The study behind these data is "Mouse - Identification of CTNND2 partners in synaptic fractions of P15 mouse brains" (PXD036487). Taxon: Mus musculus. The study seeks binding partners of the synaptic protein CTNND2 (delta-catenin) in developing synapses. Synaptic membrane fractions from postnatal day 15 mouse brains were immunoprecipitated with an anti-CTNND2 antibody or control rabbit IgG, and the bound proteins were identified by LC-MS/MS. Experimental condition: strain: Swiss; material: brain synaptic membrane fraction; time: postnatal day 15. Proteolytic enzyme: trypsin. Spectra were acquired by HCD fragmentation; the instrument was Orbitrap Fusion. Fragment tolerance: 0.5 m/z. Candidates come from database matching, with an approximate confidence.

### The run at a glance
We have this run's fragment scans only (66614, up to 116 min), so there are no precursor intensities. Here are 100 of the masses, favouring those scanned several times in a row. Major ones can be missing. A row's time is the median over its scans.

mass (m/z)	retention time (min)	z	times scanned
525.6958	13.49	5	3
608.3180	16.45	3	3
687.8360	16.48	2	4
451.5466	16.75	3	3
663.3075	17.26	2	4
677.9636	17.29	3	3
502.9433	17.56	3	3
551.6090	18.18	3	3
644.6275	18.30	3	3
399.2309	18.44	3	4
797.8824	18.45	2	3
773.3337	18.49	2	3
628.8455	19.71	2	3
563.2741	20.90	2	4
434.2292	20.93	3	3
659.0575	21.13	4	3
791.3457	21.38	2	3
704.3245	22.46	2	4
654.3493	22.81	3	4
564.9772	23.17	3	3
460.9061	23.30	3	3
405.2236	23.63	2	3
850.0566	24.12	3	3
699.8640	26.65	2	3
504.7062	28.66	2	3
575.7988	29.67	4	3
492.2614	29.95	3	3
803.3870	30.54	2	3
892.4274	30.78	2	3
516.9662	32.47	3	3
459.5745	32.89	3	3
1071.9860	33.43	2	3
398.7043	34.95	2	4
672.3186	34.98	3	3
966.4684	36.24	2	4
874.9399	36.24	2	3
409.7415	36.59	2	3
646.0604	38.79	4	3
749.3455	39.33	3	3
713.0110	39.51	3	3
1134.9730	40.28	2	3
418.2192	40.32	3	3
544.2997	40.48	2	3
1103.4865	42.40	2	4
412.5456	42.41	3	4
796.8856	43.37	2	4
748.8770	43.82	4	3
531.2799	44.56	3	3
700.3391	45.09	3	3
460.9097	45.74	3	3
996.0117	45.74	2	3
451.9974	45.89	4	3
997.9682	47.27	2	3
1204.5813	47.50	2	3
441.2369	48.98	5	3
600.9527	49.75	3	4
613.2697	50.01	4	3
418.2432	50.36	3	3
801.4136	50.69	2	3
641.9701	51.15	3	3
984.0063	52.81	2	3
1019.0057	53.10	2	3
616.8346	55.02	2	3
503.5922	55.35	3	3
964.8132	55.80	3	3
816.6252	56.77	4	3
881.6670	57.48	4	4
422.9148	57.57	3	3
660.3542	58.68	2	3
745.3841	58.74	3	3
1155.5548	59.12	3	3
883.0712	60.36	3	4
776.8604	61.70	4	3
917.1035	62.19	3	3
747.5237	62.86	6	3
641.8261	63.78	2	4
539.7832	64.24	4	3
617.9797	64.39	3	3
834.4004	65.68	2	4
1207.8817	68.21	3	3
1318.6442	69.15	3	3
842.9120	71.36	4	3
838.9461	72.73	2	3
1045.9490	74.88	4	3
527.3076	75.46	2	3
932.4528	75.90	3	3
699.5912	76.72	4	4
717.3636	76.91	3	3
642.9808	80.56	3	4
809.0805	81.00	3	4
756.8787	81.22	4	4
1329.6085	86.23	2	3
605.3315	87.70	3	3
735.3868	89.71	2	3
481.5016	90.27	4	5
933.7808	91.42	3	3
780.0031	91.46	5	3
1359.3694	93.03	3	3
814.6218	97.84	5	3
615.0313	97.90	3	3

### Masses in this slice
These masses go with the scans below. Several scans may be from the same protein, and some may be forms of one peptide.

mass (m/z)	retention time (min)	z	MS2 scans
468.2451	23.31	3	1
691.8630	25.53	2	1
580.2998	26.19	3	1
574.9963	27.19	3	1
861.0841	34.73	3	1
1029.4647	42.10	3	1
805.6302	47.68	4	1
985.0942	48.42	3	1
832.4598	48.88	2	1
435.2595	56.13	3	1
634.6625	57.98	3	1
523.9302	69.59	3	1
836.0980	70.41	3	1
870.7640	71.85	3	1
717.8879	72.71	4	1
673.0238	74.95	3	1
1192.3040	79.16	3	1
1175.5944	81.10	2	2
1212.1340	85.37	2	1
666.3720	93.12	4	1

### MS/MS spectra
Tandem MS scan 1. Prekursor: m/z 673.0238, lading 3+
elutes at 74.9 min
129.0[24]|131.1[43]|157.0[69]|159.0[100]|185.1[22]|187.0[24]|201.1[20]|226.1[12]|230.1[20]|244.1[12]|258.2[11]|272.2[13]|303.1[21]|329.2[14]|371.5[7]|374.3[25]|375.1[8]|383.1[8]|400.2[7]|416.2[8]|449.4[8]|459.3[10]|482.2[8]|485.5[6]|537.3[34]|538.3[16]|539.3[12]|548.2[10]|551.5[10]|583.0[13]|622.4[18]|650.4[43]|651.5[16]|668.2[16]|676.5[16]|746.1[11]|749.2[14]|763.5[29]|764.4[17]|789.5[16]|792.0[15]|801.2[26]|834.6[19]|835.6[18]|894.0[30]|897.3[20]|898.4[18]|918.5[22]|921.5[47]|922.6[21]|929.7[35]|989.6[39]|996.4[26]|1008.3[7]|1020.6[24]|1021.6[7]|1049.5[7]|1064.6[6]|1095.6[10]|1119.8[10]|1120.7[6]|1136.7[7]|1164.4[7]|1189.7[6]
Proposed sequence: SAAWGGHTEVVSALLYAGVK selected as M+1 (almost certain, 99%)
Peak identities:
y3	303.1
y4	374.3
y5	537.3
y6	650.4
y7	763.5
y8	834.6
y9	921.5
y10	1020.6
y16^2	801.2
y17^2	894.0
y18^2	929.7
b3	230.1
b4	416.2
b9	897.3
b9^2	449.4
b10	996.4
b11	1095.6
b11^2	548.2
y1-H2O	129.0
y11-H2O^2	551.5
y16-H2O^2	792.0
b12-H2O^2	583.0
a2	131.1
y4 M+1	375.1
y5 M+1	538.3
y6 M+1	651.5
y7 M+1	764.4
y9 M+1	922.6
y10 M+1	1021.6

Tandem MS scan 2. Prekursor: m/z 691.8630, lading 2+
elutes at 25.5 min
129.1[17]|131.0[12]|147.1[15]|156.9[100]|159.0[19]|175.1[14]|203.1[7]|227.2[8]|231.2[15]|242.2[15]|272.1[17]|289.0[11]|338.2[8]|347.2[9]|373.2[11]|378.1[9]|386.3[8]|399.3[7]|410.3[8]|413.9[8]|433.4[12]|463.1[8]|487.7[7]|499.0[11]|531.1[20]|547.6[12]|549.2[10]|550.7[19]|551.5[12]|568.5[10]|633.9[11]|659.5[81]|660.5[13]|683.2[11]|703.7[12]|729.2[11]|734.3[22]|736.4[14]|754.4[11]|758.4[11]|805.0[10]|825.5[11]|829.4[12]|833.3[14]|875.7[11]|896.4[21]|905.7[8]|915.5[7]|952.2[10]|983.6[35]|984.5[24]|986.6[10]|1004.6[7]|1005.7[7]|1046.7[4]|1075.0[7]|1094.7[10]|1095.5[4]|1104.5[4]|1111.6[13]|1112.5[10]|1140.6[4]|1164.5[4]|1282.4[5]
Proposed sequence: SALQSAAWQGHVK (almost certain, 99%)
Peak identities:
y1	147.1
y6	754.4
y6^2	378.1
y7	825.5
y8	896.4
y9	983.6
y10	1111.6
b3	272.1
y1-H2O	129.1
y6-H2O	736.4
a2	131.0
a9	915.5
y9 M+1	984.5
y10 M+1	1112.5

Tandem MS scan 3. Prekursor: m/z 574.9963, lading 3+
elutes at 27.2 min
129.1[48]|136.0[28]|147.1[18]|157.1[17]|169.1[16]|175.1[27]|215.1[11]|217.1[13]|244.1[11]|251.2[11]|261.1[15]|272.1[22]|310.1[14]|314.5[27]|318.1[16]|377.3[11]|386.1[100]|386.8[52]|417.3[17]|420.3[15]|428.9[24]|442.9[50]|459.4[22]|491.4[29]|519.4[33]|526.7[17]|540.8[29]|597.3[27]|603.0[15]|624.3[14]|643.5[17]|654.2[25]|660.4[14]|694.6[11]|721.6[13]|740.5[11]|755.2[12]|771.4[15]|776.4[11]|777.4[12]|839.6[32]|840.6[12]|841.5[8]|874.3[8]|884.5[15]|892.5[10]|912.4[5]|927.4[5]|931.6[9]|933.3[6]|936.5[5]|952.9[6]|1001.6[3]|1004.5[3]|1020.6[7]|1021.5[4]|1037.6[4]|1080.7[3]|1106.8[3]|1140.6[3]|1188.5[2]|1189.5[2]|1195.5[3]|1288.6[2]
Proposed sequence: AGRPHHDLPVILVGNK (almost certain, 99%)
Peak identities:
y1	147.1
y2	261.1
y3	318.1
y4	417.3
y6	643.5
y8	839.6
y8^2	420.3
y9	952.9
y11^2	603.0
b2	129.1
b5	519.4
b7	771.4
b7^2	386.1
b8	884.5
b8^2	442.9
b10	1080.7
b10^2	540.8
b11^2	597.3
b12^2	654.2
y2-NH3	244.1
b12-H2O	1288.6
b13-H2O^2	694.6
b9^2 or a5	491.4
y8 M+1	840.6

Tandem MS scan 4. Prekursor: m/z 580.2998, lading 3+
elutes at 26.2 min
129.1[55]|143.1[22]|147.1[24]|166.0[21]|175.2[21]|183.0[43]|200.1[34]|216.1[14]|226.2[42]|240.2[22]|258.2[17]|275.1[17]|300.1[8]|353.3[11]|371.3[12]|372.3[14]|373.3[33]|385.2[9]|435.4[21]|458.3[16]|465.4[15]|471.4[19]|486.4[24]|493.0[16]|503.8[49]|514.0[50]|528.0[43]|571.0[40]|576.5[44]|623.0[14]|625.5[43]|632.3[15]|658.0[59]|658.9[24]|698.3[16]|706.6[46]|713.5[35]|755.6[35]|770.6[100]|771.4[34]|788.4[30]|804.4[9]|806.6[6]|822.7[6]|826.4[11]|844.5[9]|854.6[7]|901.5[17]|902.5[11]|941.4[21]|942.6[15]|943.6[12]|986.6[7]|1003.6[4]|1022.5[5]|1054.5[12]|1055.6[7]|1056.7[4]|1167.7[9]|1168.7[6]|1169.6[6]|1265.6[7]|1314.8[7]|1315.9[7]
Proposed sequence: AQPQFLIHQQSGEQK (almost certain, 99%)
Peak identities:
y1	147.1
y2	275.1
y7	804.4
y8	941.4
y8^2	471.4
y9	1054.5
y9^2	528.0
y10	1167.7
y11	1314.8
y11^2	658.0
y13^2	770.6
y13^3	514.0
b2	200.1
y1-H2O	129.1
y2-NH3	258.2
y8 M+1	942.6
y9 M+1	1055.6
y10 M+1	1168.7
y11 M+1	1315.9

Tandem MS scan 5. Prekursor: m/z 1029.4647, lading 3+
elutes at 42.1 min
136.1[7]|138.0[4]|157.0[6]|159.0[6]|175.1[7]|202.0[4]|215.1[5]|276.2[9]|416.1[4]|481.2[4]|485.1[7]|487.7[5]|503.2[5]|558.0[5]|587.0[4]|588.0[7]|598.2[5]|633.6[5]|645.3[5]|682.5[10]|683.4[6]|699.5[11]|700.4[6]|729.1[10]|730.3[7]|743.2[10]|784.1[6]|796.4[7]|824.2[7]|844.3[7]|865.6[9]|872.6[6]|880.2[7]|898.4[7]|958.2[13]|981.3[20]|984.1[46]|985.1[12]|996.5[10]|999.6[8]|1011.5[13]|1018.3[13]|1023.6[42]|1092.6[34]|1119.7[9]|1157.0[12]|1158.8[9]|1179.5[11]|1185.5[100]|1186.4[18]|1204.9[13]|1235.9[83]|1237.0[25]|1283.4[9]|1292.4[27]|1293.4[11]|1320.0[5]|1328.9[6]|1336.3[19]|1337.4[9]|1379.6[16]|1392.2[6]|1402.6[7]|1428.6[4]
Proposed sequence: VDNSSLTGESEPQTRSPECTHESPLETR (almost certain, 99%)
Peak identities:
y1	175.1
y2	276.2
y10^2	587.0
y13^2	743.2
y17^2	984.1
y19^2	1092.6
y19^3	729.1
y20^2	1157.0
y21^2	1185.5
y22^2	1235.9
y23^2	1292.4
y24^2	1336.3
y25^2	1379.6
y27^3	996.5
b2	215.1
b4	416.1
b5	503.2
b18^2 or y26^3	958.2
b11 or b21-H2O^2	1119.7
y11-H2O or y23-H2O^2	1283.4
parent-H2O^3	1023.6

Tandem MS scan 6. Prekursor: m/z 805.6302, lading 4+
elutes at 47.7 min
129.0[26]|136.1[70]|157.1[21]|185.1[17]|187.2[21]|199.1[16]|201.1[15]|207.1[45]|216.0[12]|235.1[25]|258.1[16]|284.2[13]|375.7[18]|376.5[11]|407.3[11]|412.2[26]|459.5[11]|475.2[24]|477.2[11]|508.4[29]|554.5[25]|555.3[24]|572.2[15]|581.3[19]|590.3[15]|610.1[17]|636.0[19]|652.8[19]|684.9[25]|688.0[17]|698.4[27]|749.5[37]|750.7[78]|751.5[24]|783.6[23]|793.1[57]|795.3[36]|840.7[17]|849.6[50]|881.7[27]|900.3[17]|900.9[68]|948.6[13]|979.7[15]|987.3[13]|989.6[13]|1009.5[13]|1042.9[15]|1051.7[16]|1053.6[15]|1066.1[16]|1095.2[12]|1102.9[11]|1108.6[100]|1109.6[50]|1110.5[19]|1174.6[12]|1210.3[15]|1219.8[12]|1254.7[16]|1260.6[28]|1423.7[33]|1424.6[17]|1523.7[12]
Proposed sequence: AYQETSGHLESGYVISGTCQPSEGNLVHQK (highly likely, 90%)
Peak identities:
y3	412.2
y7	795.3
y10	1108.6
y14^2	749.5
y15^2	793.1
y16^2	849.6
b2	235.1
b9	987.3
b12	1260.6
b13	1423.7
y2-NH3	258.1
b4-NH3	475.2
a2	207.1
imm Y	136.1
y10 M+1	1109.6
b13 M+1	1424.6

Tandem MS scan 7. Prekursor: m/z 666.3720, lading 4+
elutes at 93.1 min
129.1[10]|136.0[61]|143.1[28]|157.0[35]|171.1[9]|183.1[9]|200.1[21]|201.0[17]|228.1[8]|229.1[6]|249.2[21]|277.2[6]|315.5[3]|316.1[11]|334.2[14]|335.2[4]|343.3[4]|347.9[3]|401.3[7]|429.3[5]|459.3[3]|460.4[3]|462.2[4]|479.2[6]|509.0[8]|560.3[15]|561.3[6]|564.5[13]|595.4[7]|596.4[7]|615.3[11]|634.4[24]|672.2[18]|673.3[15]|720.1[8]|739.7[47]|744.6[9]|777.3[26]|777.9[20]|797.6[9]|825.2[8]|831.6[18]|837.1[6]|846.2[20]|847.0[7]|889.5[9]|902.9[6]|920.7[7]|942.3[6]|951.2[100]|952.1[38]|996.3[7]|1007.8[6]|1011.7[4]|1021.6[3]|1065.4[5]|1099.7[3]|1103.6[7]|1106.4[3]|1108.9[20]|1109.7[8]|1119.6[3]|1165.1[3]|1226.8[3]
Proposed sequence: GLYLSDIPIHNALRDVVLIGEQAR (almost certain, 99%)
Peak identities:
y5	560.3
y14^2	777.9
y15^2	846.2
y15^3	564.5
y17^2	951.2
y17^3	634.4
y18^2	1007.8
y18^3	672.2
y19^2	1065.4
y20^2	1108.9
y20^3	739.7
y21^2	1165.1
b2	171.1
b3	334.2
b16^2	889.5
y1-H2O	157.0
y2-H2O	228.1
y15-H2O^2	837.1
b3-H2O	316.1
b4-H2O	429.3
a2	143.1
imm Y	136.0
y5 M+1	561.3

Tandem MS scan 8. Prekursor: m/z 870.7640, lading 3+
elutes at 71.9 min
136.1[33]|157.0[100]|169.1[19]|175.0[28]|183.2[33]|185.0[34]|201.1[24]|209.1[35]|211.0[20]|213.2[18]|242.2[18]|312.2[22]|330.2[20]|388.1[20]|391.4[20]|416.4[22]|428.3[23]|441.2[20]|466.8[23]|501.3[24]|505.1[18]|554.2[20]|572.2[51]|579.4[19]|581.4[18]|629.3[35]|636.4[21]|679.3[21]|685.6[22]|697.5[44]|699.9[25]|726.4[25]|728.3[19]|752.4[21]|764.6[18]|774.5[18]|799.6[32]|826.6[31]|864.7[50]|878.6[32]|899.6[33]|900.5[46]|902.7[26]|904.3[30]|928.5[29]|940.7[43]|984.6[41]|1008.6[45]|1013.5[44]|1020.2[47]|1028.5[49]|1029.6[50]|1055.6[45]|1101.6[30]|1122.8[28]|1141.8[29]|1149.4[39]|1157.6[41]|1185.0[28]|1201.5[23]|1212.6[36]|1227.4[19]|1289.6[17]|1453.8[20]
Proposed sequence: HASIYPTEEELQAIQTAVSHTER (almost certain, 99%)
Peak identities:
y5	629.3
y6	728.3
y7	799.6
y8	900.5
y11	1212.6
y13	1453.8
y18^2	1020.2
y19^2	1101.6
y21^2	1201.5
b2	209.1
b5	572.2
b10	1157.6
b10^2	579.4
b12^2	699.9
y1-H2O	157.0
y3-NH3	388.1
b5-H2O	554.2
b7-H2O	752.4
b13-H2O^2	726.4
y9 or b9	1028.5
imm Y	136.1

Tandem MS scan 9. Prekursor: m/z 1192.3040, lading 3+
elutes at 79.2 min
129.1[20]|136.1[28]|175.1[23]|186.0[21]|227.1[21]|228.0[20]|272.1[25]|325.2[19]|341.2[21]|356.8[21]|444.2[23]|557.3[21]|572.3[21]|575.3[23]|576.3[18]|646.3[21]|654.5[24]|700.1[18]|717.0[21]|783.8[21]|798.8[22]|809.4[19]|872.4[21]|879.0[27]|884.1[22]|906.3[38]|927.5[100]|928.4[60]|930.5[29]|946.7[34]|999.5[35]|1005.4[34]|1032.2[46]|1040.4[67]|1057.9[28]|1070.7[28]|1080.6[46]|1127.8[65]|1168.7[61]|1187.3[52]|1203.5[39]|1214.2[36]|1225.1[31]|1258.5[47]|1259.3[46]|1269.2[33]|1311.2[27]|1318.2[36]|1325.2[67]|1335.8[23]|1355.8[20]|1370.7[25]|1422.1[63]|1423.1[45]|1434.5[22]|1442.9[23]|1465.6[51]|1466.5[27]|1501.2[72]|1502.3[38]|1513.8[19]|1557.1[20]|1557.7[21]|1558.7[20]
Proposed sequence: SSSSLLASPSHIAAKEPTPSIASDISLPIATQELR (highly likely, 90%)
Peak identities:
y8	927.5
y9	1040.4
y10	1127.8
y12	1355.8
y13	1442.9
y14	1513.8
y17^2	906.3
y19^2	1005.4
y27^2	1422.1
y29^2	1501.2
y30^2	1557.7
b6	575.3
b16^2	783.8
b25^2	1225.1
b27^2	1325.2
b5-H2O	444.2
b6-H2O	557.3
y1 or b2	175.1
y5 or b7	646.3
y28^2 or b30^2	1465.6
y8 M+1	928.4

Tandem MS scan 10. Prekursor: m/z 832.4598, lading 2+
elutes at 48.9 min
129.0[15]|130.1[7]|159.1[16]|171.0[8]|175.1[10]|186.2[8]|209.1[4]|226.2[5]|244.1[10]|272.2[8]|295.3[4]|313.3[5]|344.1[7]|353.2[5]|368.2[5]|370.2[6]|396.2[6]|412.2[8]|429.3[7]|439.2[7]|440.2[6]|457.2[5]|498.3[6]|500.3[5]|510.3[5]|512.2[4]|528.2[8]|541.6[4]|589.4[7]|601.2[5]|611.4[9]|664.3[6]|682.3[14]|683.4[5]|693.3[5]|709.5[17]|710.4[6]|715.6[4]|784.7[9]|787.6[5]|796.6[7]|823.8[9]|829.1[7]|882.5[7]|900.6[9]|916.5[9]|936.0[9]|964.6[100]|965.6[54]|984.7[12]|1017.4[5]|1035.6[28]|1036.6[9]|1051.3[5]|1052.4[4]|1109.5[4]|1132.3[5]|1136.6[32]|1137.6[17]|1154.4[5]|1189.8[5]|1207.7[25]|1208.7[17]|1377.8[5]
Proposed sequence: ASQGLATAPASPPVLQR (almost certain, 99%)
Peak identities:
y1	175.1
y6	709.5
y7	796.6
y9	964.6
y10	1035.6
y11	1136.6
y12	1207.7
y14	1377.8
b2	159.1
b4	344.1
b5	457.2
b6	528.2
y4-NH3	498.3
y12-H2O	1189.8
b5-H2O	439.2
b6-H2O	510.3
b7-H2O	611.4
b8-H2O	682.3
a5	429.3
a6	500.3
parent-H2O^2	823.8
y6 M+1	710.4
y9 M+1	965.6
y10 M+1	1036.6
y11 M+1	1137.6
y12 M+1	1208.7

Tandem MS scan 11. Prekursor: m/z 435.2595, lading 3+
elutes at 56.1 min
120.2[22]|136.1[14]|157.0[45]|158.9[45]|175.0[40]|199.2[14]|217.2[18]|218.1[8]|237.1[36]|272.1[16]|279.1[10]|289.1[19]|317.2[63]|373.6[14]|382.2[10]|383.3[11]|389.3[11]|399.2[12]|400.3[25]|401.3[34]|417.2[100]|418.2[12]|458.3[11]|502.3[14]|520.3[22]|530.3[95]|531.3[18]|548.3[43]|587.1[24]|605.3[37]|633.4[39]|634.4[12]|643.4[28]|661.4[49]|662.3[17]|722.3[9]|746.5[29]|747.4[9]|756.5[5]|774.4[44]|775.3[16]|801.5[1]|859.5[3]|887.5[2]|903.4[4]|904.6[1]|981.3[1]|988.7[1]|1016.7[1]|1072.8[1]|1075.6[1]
Proposed sequence: MIRFILIQNR (almost certain, 99%)
Peak identities:
y1	175.0
y2	289.1
y3	417.2
y4	530.3
y5	643.4
y6	756.5
y7	903.4
y9^2	587.1
b3	401.3
b4	548.3
b5	661.4
b6	774.4
b7	887.5
y2-NH3	272.1
y3-H2O	399.2
b3-H2O	383.3
a2	217.2
a4	520.3
a7	859.5
imm F	120.2
y3 M+1	418.2
y4 M+1	531.3
b5 M+1	662.3
b6 M+1	775.3
y7 M+1	904.6

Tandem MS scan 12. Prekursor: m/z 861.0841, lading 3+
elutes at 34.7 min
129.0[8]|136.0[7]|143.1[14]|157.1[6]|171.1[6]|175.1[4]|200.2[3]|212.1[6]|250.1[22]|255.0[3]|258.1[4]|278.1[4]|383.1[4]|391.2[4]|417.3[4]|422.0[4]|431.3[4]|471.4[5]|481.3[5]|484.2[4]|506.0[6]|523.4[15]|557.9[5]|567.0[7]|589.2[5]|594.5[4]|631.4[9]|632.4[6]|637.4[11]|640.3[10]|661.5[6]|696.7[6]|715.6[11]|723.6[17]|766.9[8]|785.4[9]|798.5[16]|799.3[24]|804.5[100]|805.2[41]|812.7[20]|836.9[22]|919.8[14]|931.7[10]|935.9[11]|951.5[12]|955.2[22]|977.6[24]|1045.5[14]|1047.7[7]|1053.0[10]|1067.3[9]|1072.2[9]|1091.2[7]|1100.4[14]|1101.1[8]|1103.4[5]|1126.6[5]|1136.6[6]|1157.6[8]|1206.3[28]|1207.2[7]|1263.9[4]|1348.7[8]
Proposed sequence: GLPNGPAHAFSSPSESPDSTVDRQK (almost certain, 99%)
Peak identities:
y3	431.3
y7^2	417.3
y9	1045.5
y9^2	523.4
y10^2	567.0
y11^2	631.4
y12	1348.7
y13^2	723.6
y14^2	766.9
y17^2	919.8
y20^2	1072.2
y21^2	1100.4
y22^2	1157.6
y23^2	1206.3
y23^3	804.5
b2	171.1
b12	1136.6
b24^3	812.7
y1-H2O	129.0
y2-NH3	258.1
b3-H2O	250.1
b22-H2O^2	1067.3
a2	143.1
b9-NH3 or y23-H2O^3	798.5

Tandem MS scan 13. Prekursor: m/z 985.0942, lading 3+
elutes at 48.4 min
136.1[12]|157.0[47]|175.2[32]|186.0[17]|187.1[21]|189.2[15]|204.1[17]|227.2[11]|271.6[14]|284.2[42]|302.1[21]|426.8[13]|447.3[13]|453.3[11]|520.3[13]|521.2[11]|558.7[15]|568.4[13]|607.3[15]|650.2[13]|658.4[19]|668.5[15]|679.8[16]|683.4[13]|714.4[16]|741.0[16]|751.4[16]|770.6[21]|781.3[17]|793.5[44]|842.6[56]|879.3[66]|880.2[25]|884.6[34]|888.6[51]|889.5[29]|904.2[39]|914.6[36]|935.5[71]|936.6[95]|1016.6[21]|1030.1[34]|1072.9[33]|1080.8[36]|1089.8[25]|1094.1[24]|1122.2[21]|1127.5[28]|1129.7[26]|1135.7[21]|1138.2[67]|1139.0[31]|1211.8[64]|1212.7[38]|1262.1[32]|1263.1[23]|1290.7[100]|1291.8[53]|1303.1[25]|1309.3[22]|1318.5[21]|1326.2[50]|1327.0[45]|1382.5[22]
Proposed sequence: STLAGTFGGLQGDHAHEMENSEDTYER selected as M+1 (highly likely, 90%)
Peak identities:
y1	175.2
y4	568.4
y5	683.4
y12^2	770.6
y18^2	1080.8
y20^2	1138.2
y21^2	1211.8
y22^2	1262.1
y23^2	1290.7
y24^2	1326.2
y24^3	884.6
y25^2	1382.5
b2	189.2
b3	302.1
b21^3	714.4
b22^2	1135.7
y1-H2O	157.0
b3-H2O	284.2
b11-NH3	1016.6
imm Y	136.1

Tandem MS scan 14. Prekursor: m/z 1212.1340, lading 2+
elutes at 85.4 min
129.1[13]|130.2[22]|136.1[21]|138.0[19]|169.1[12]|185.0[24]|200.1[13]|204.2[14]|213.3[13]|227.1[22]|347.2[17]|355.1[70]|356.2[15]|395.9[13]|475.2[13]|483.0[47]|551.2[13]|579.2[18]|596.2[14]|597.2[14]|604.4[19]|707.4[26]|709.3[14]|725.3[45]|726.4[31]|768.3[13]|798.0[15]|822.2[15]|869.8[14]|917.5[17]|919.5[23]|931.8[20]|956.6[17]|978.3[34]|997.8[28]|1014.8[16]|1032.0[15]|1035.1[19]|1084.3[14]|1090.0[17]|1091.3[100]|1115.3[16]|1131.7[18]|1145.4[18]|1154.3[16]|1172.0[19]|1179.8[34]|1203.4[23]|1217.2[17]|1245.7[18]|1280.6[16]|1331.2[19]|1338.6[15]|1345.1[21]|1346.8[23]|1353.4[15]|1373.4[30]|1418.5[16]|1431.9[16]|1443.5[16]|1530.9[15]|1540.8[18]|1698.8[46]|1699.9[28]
Proposed sequence: [+42.0106]-SLPEKQPAALTAALAAEDEQLSK (almost certain, 99%)
Peak identities:
y3	347.2
y4	475.2
y5	604.4
y8	919.5
y12	1245.7
y13	1346.8
y15	1530.9
y17	1698.8
y19^2	978.3
y21^2	1091.3
b1	130.2
b6	725.3
y1-H2O	129.1
b6-H2O	707.4
parent-H2O^2	1203.4
y17 M+1	1699.9

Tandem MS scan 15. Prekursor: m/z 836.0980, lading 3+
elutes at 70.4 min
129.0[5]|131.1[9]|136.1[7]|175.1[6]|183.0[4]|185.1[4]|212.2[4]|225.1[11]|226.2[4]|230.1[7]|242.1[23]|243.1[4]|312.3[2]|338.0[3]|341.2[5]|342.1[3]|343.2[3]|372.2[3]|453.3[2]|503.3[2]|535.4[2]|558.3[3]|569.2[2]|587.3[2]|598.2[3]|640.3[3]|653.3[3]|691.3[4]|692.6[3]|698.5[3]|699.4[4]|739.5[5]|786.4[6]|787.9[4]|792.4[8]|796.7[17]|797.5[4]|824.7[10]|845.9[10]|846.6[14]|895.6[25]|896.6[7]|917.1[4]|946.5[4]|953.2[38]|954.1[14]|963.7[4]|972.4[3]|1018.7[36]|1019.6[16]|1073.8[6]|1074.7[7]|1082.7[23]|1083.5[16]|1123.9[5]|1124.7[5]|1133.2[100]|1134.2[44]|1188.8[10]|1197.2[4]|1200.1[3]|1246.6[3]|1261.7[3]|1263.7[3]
Proposed sequence: IQTQMDVVNAFQSGSSIQGALRR (highly likely, 90%)
Peak identities:
y1	175.1
y14^2	739.5
y15^2	796.7
y16^2	845.9
y17^2	895.6
y18^2	953.2
y19^2	1018.7
y20^2	1082.7
y21^2	1133.2
y22^2	1197.2
b2	242.1
b3	343.2
b2-NH3	225.1
b4-H2O	453.3

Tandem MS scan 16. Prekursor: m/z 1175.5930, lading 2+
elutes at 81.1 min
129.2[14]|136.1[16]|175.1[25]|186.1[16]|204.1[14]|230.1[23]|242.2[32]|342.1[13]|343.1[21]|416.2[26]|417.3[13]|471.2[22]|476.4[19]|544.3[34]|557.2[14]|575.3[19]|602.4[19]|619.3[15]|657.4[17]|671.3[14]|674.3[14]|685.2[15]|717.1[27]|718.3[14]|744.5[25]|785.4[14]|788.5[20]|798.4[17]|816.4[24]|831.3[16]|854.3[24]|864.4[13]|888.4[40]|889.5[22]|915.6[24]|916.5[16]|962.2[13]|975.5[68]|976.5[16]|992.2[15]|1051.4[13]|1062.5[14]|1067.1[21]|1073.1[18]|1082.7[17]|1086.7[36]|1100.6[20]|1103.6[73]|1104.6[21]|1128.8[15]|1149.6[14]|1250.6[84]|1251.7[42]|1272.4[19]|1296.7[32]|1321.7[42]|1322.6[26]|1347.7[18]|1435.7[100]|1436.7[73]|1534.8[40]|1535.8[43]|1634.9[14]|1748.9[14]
Compared with scan 15, this peptide measures about 156.10 Da lighter. Recurring here: that scan's b2, b3 and y1.
Proposed sequence: IQTQMDVVNAFQSGSSIQGALR (almost certain, 99%)
Peak identities:
y1	175.1
y4	416.2
y5	544.3
y6	657.4
y7	744.5
y8	831.3
y9	888.4
y10	975.5
y11	1103.6
y12	1250.6
y13	1321.7
y14	1435.7
y15	1534.8
y17	1748.9
b2	242.2
b3	343.1
b4	471.2
b5	602.4
b7	816.4
b8	915.6
b10	1100.6
y3-NH3	342.1
b7-H2O	798.4
a7	788.5
a12	1347.7
y9 M+1	889.5
b8 M+1	916.5
y10 M+1	976.5
y11 M+1	1104.6
y12 M+1	1251.7
y13 M+1	1322.6
y14 M+1	1436.7
y15 M+1	1535.8

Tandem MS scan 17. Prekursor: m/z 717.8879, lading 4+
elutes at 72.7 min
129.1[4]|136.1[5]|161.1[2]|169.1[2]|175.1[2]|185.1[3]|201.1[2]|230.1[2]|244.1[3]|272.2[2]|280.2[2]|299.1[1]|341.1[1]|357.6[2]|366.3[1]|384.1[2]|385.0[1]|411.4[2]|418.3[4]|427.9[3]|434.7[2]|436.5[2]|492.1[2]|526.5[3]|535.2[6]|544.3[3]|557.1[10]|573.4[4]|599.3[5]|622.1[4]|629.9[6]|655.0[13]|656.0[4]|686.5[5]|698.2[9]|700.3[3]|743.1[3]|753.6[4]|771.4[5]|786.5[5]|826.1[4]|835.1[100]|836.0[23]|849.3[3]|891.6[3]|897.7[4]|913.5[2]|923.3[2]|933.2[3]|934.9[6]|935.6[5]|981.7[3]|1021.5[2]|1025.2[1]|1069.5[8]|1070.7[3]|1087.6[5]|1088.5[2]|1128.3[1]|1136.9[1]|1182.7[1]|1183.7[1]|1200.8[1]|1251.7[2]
Proposed sequence: KEIEVTATQSIPSLLLEETPRDGVSR (almost certain, 99%)
Peak identities:
y1	175.1
y4	418.3
y10^2	573.4
y11^2	629.9
y12^2	686.5
y13^2	743.1
y15^2	835.1
y15^3	557.1
y16^2	891.6
b5	599.3
b6	700.3
b7	771.4
b10	1087.6
b10^2	544.3
y2-H2O	244.1
b10-H2O	1069.5
b10-H2O M+1	1070.7
b10 M+1	1088.5

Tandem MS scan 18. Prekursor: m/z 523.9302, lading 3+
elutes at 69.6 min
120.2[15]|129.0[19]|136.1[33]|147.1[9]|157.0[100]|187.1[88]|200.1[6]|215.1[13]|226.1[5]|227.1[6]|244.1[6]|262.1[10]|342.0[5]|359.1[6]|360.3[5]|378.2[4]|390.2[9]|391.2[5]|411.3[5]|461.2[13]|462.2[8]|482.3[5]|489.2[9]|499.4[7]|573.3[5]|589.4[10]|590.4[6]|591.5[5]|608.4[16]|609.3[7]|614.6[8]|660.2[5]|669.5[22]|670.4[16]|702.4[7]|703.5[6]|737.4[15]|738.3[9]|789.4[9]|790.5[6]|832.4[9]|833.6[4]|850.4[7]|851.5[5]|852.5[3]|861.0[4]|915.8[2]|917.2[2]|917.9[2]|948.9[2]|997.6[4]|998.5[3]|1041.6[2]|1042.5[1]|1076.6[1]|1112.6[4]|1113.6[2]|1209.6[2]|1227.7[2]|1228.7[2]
Proposed sequence: TLQDDFLEFAKDK (almost certain, 99%)
Peak identities:
y1	147.1
y2	262.1
y3	390.2
y4	461.2
y5	608.4
y6	737.4
y7	850.4
y8	997.6
y8^2	499.4
y9	1112.6
b2	215.1
b5	573.3
y1-H2O	129.0
y2-H2O	244.1
y7-H2O	832.4
y11-H2O^2	669.5
a2	187.1
imm F	120.2
y5 M+1	609.3
y6 M+1	738.3
y7-H2O M+1	833.6
y8 M+1	998.5
y9 M+1	1113.6

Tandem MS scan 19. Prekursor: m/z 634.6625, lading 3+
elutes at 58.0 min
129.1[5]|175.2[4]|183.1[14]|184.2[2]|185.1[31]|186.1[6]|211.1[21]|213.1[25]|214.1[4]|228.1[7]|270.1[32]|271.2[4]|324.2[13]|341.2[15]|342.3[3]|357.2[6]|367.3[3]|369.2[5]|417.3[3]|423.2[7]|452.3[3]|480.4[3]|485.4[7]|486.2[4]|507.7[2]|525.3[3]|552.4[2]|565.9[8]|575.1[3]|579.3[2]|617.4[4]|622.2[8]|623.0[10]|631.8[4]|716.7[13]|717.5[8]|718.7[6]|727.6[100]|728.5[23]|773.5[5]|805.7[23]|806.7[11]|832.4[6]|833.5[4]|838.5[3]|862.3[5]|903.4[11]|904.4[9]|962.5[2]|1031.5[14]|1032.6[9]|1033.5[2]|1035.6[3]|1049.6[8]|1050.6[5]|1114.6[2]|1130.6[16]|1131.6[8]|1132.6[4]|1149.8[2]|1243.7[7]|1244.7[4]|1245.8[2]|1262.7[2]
Proposed sequence: LNEIGLNVSMDGQLKDR (almost certain, 99%)
Peak identities:
y1	175.2
y6	716.7
y8	962.5
y9	1049.6
y9^2	525.3
y10^2	575.1
y11	1262.7
y14^2	773.5
b2	228.1
b3	357.2
b12	1243.7
y9-H2O	1031.5
y10-H2O^2	565.9
b2-NH3	211.1
b12^2 or b6-H2O	622.2
y9-H2O M+1	1032.6
y9 M+1	1050.6

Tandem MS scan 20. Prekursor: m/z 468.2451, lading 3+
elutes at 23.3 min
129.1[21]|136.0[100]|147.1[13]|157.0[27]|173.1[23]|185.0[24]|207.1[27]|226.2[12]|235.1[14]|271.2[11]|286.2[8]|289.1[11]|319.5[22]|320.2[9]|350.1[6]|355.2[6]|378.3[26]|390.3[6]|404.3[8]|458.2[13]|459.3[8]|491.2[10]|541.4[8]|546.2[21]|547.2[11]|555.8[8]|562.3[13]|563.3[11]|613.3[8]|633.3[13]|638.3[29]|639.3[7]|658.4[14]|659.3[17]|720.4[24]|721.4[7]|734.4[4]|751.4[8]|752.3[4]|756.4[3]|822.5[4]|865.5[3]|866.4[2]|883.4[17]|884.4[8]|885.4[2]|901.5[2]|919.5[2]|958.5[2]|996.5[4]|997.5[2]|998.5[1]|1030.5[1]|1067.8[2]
Proposed sequence: YATALYSAASKEK (almost certain, 99%)
Peak identities:
y1	147.1
y3	404.3
y4	491.2
y5	562.3
y6	633.3
y7	720.4
y8	883.4
y9	996.5
b2	235.1
y1-H2O	129.1
a2	207.1
b11-NH3^2 or b11-H2O^2	555.8
imm Y	136.0
y7 M+1	721.4
y8 M+1	884.4
y9 M+1	997.5

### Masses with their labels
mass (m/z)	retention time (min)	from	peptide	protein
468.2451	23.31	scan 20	YATALYSAASKEK	Atp5po
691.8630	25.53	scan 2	SALQSAAWQGHVK	Ankrd50
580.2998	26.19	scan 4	AQPQFLIHQQSGEQK	a variant or close relative of Ankrd50
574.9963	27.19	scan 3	AGRPHHDLPVILVGNK	Rem2
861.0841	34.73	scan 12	GLPNGPAHAFSSPSESPDSTVDRQK	Ankrd50
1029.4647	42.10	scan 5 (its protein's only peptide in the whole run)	VDNSSLTGESEPQTRSPECTHESPLETR	Atp4a (rests on one peptide)
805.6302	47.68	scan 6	AYQETSGHLESGYVISGTCQPSEGNLVHQK	Map4
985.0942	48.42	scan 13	STLAGTFGGLQGDHAHEMENSEDTYER selected as M+1	Rem2
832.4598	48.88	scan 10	ASQGLATAPASPPVLQR	Ajm1
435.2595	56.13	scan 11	MIRFILIQNR	Ap2s1
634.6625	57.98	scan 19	LNEIGLNVSMDGQLKDR	Map4
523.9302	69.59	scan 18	TLQDDFLEFAKDK	Serac1
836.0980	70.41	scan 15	IQTQMDVVNAFQSGSSIQGALRR	Atp2b1
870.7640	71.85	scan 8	HASIYPTEEELQAIQTAVSHTER	Zfr2
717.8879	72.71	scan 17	KEIEVTATQSIPSLLLEETPRDGVSR	Map4
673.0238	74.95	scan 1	SAAWGGHTEVVSALLYAGVK selected as M+1	Ankrd50
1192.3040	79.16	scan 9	SSSSLLASPSHIAAKEPTPSIASDISLPIATQELR	Esyt2
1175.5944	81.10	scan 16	IQTQMDVVNAFQSGSSIQGALR	Atp2b1
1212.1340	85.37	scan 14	[+42.0106]-SLPEKQPAALTAALAAEDEQLSK	Map4
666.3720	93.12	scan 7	GLYLSDIPIHNALRDVVLIGEQAR	Gucy1a1

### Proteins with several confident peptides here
- Scans 1, 2, 4 and 12: 4 peptides of Ankyrin repeat domain 50 (Ankrd50, F7BE84) or of its close relatives.
- Scans 3 and 13: 2 peptides of GTP-binding protein REM 2 (Rem2, Q8VEL9). These scans cover residues 129-155 and 216-231 of its 341 residues.
- Scans 6, 14, 17 and 19: 4 peptides of Microtubule-associated protein (Map4, E9PZ43). These scans cover residues 2-24, 52-68, 100-129 and 463-488 of its 933 residues.
- Scans 15 and 16: 2 peptides of ATPase, Ca++ transporting, plasma membrane 1 (Atp2b1, A0A1W2P772). These scans cover residues 182-204 of its 317 residues.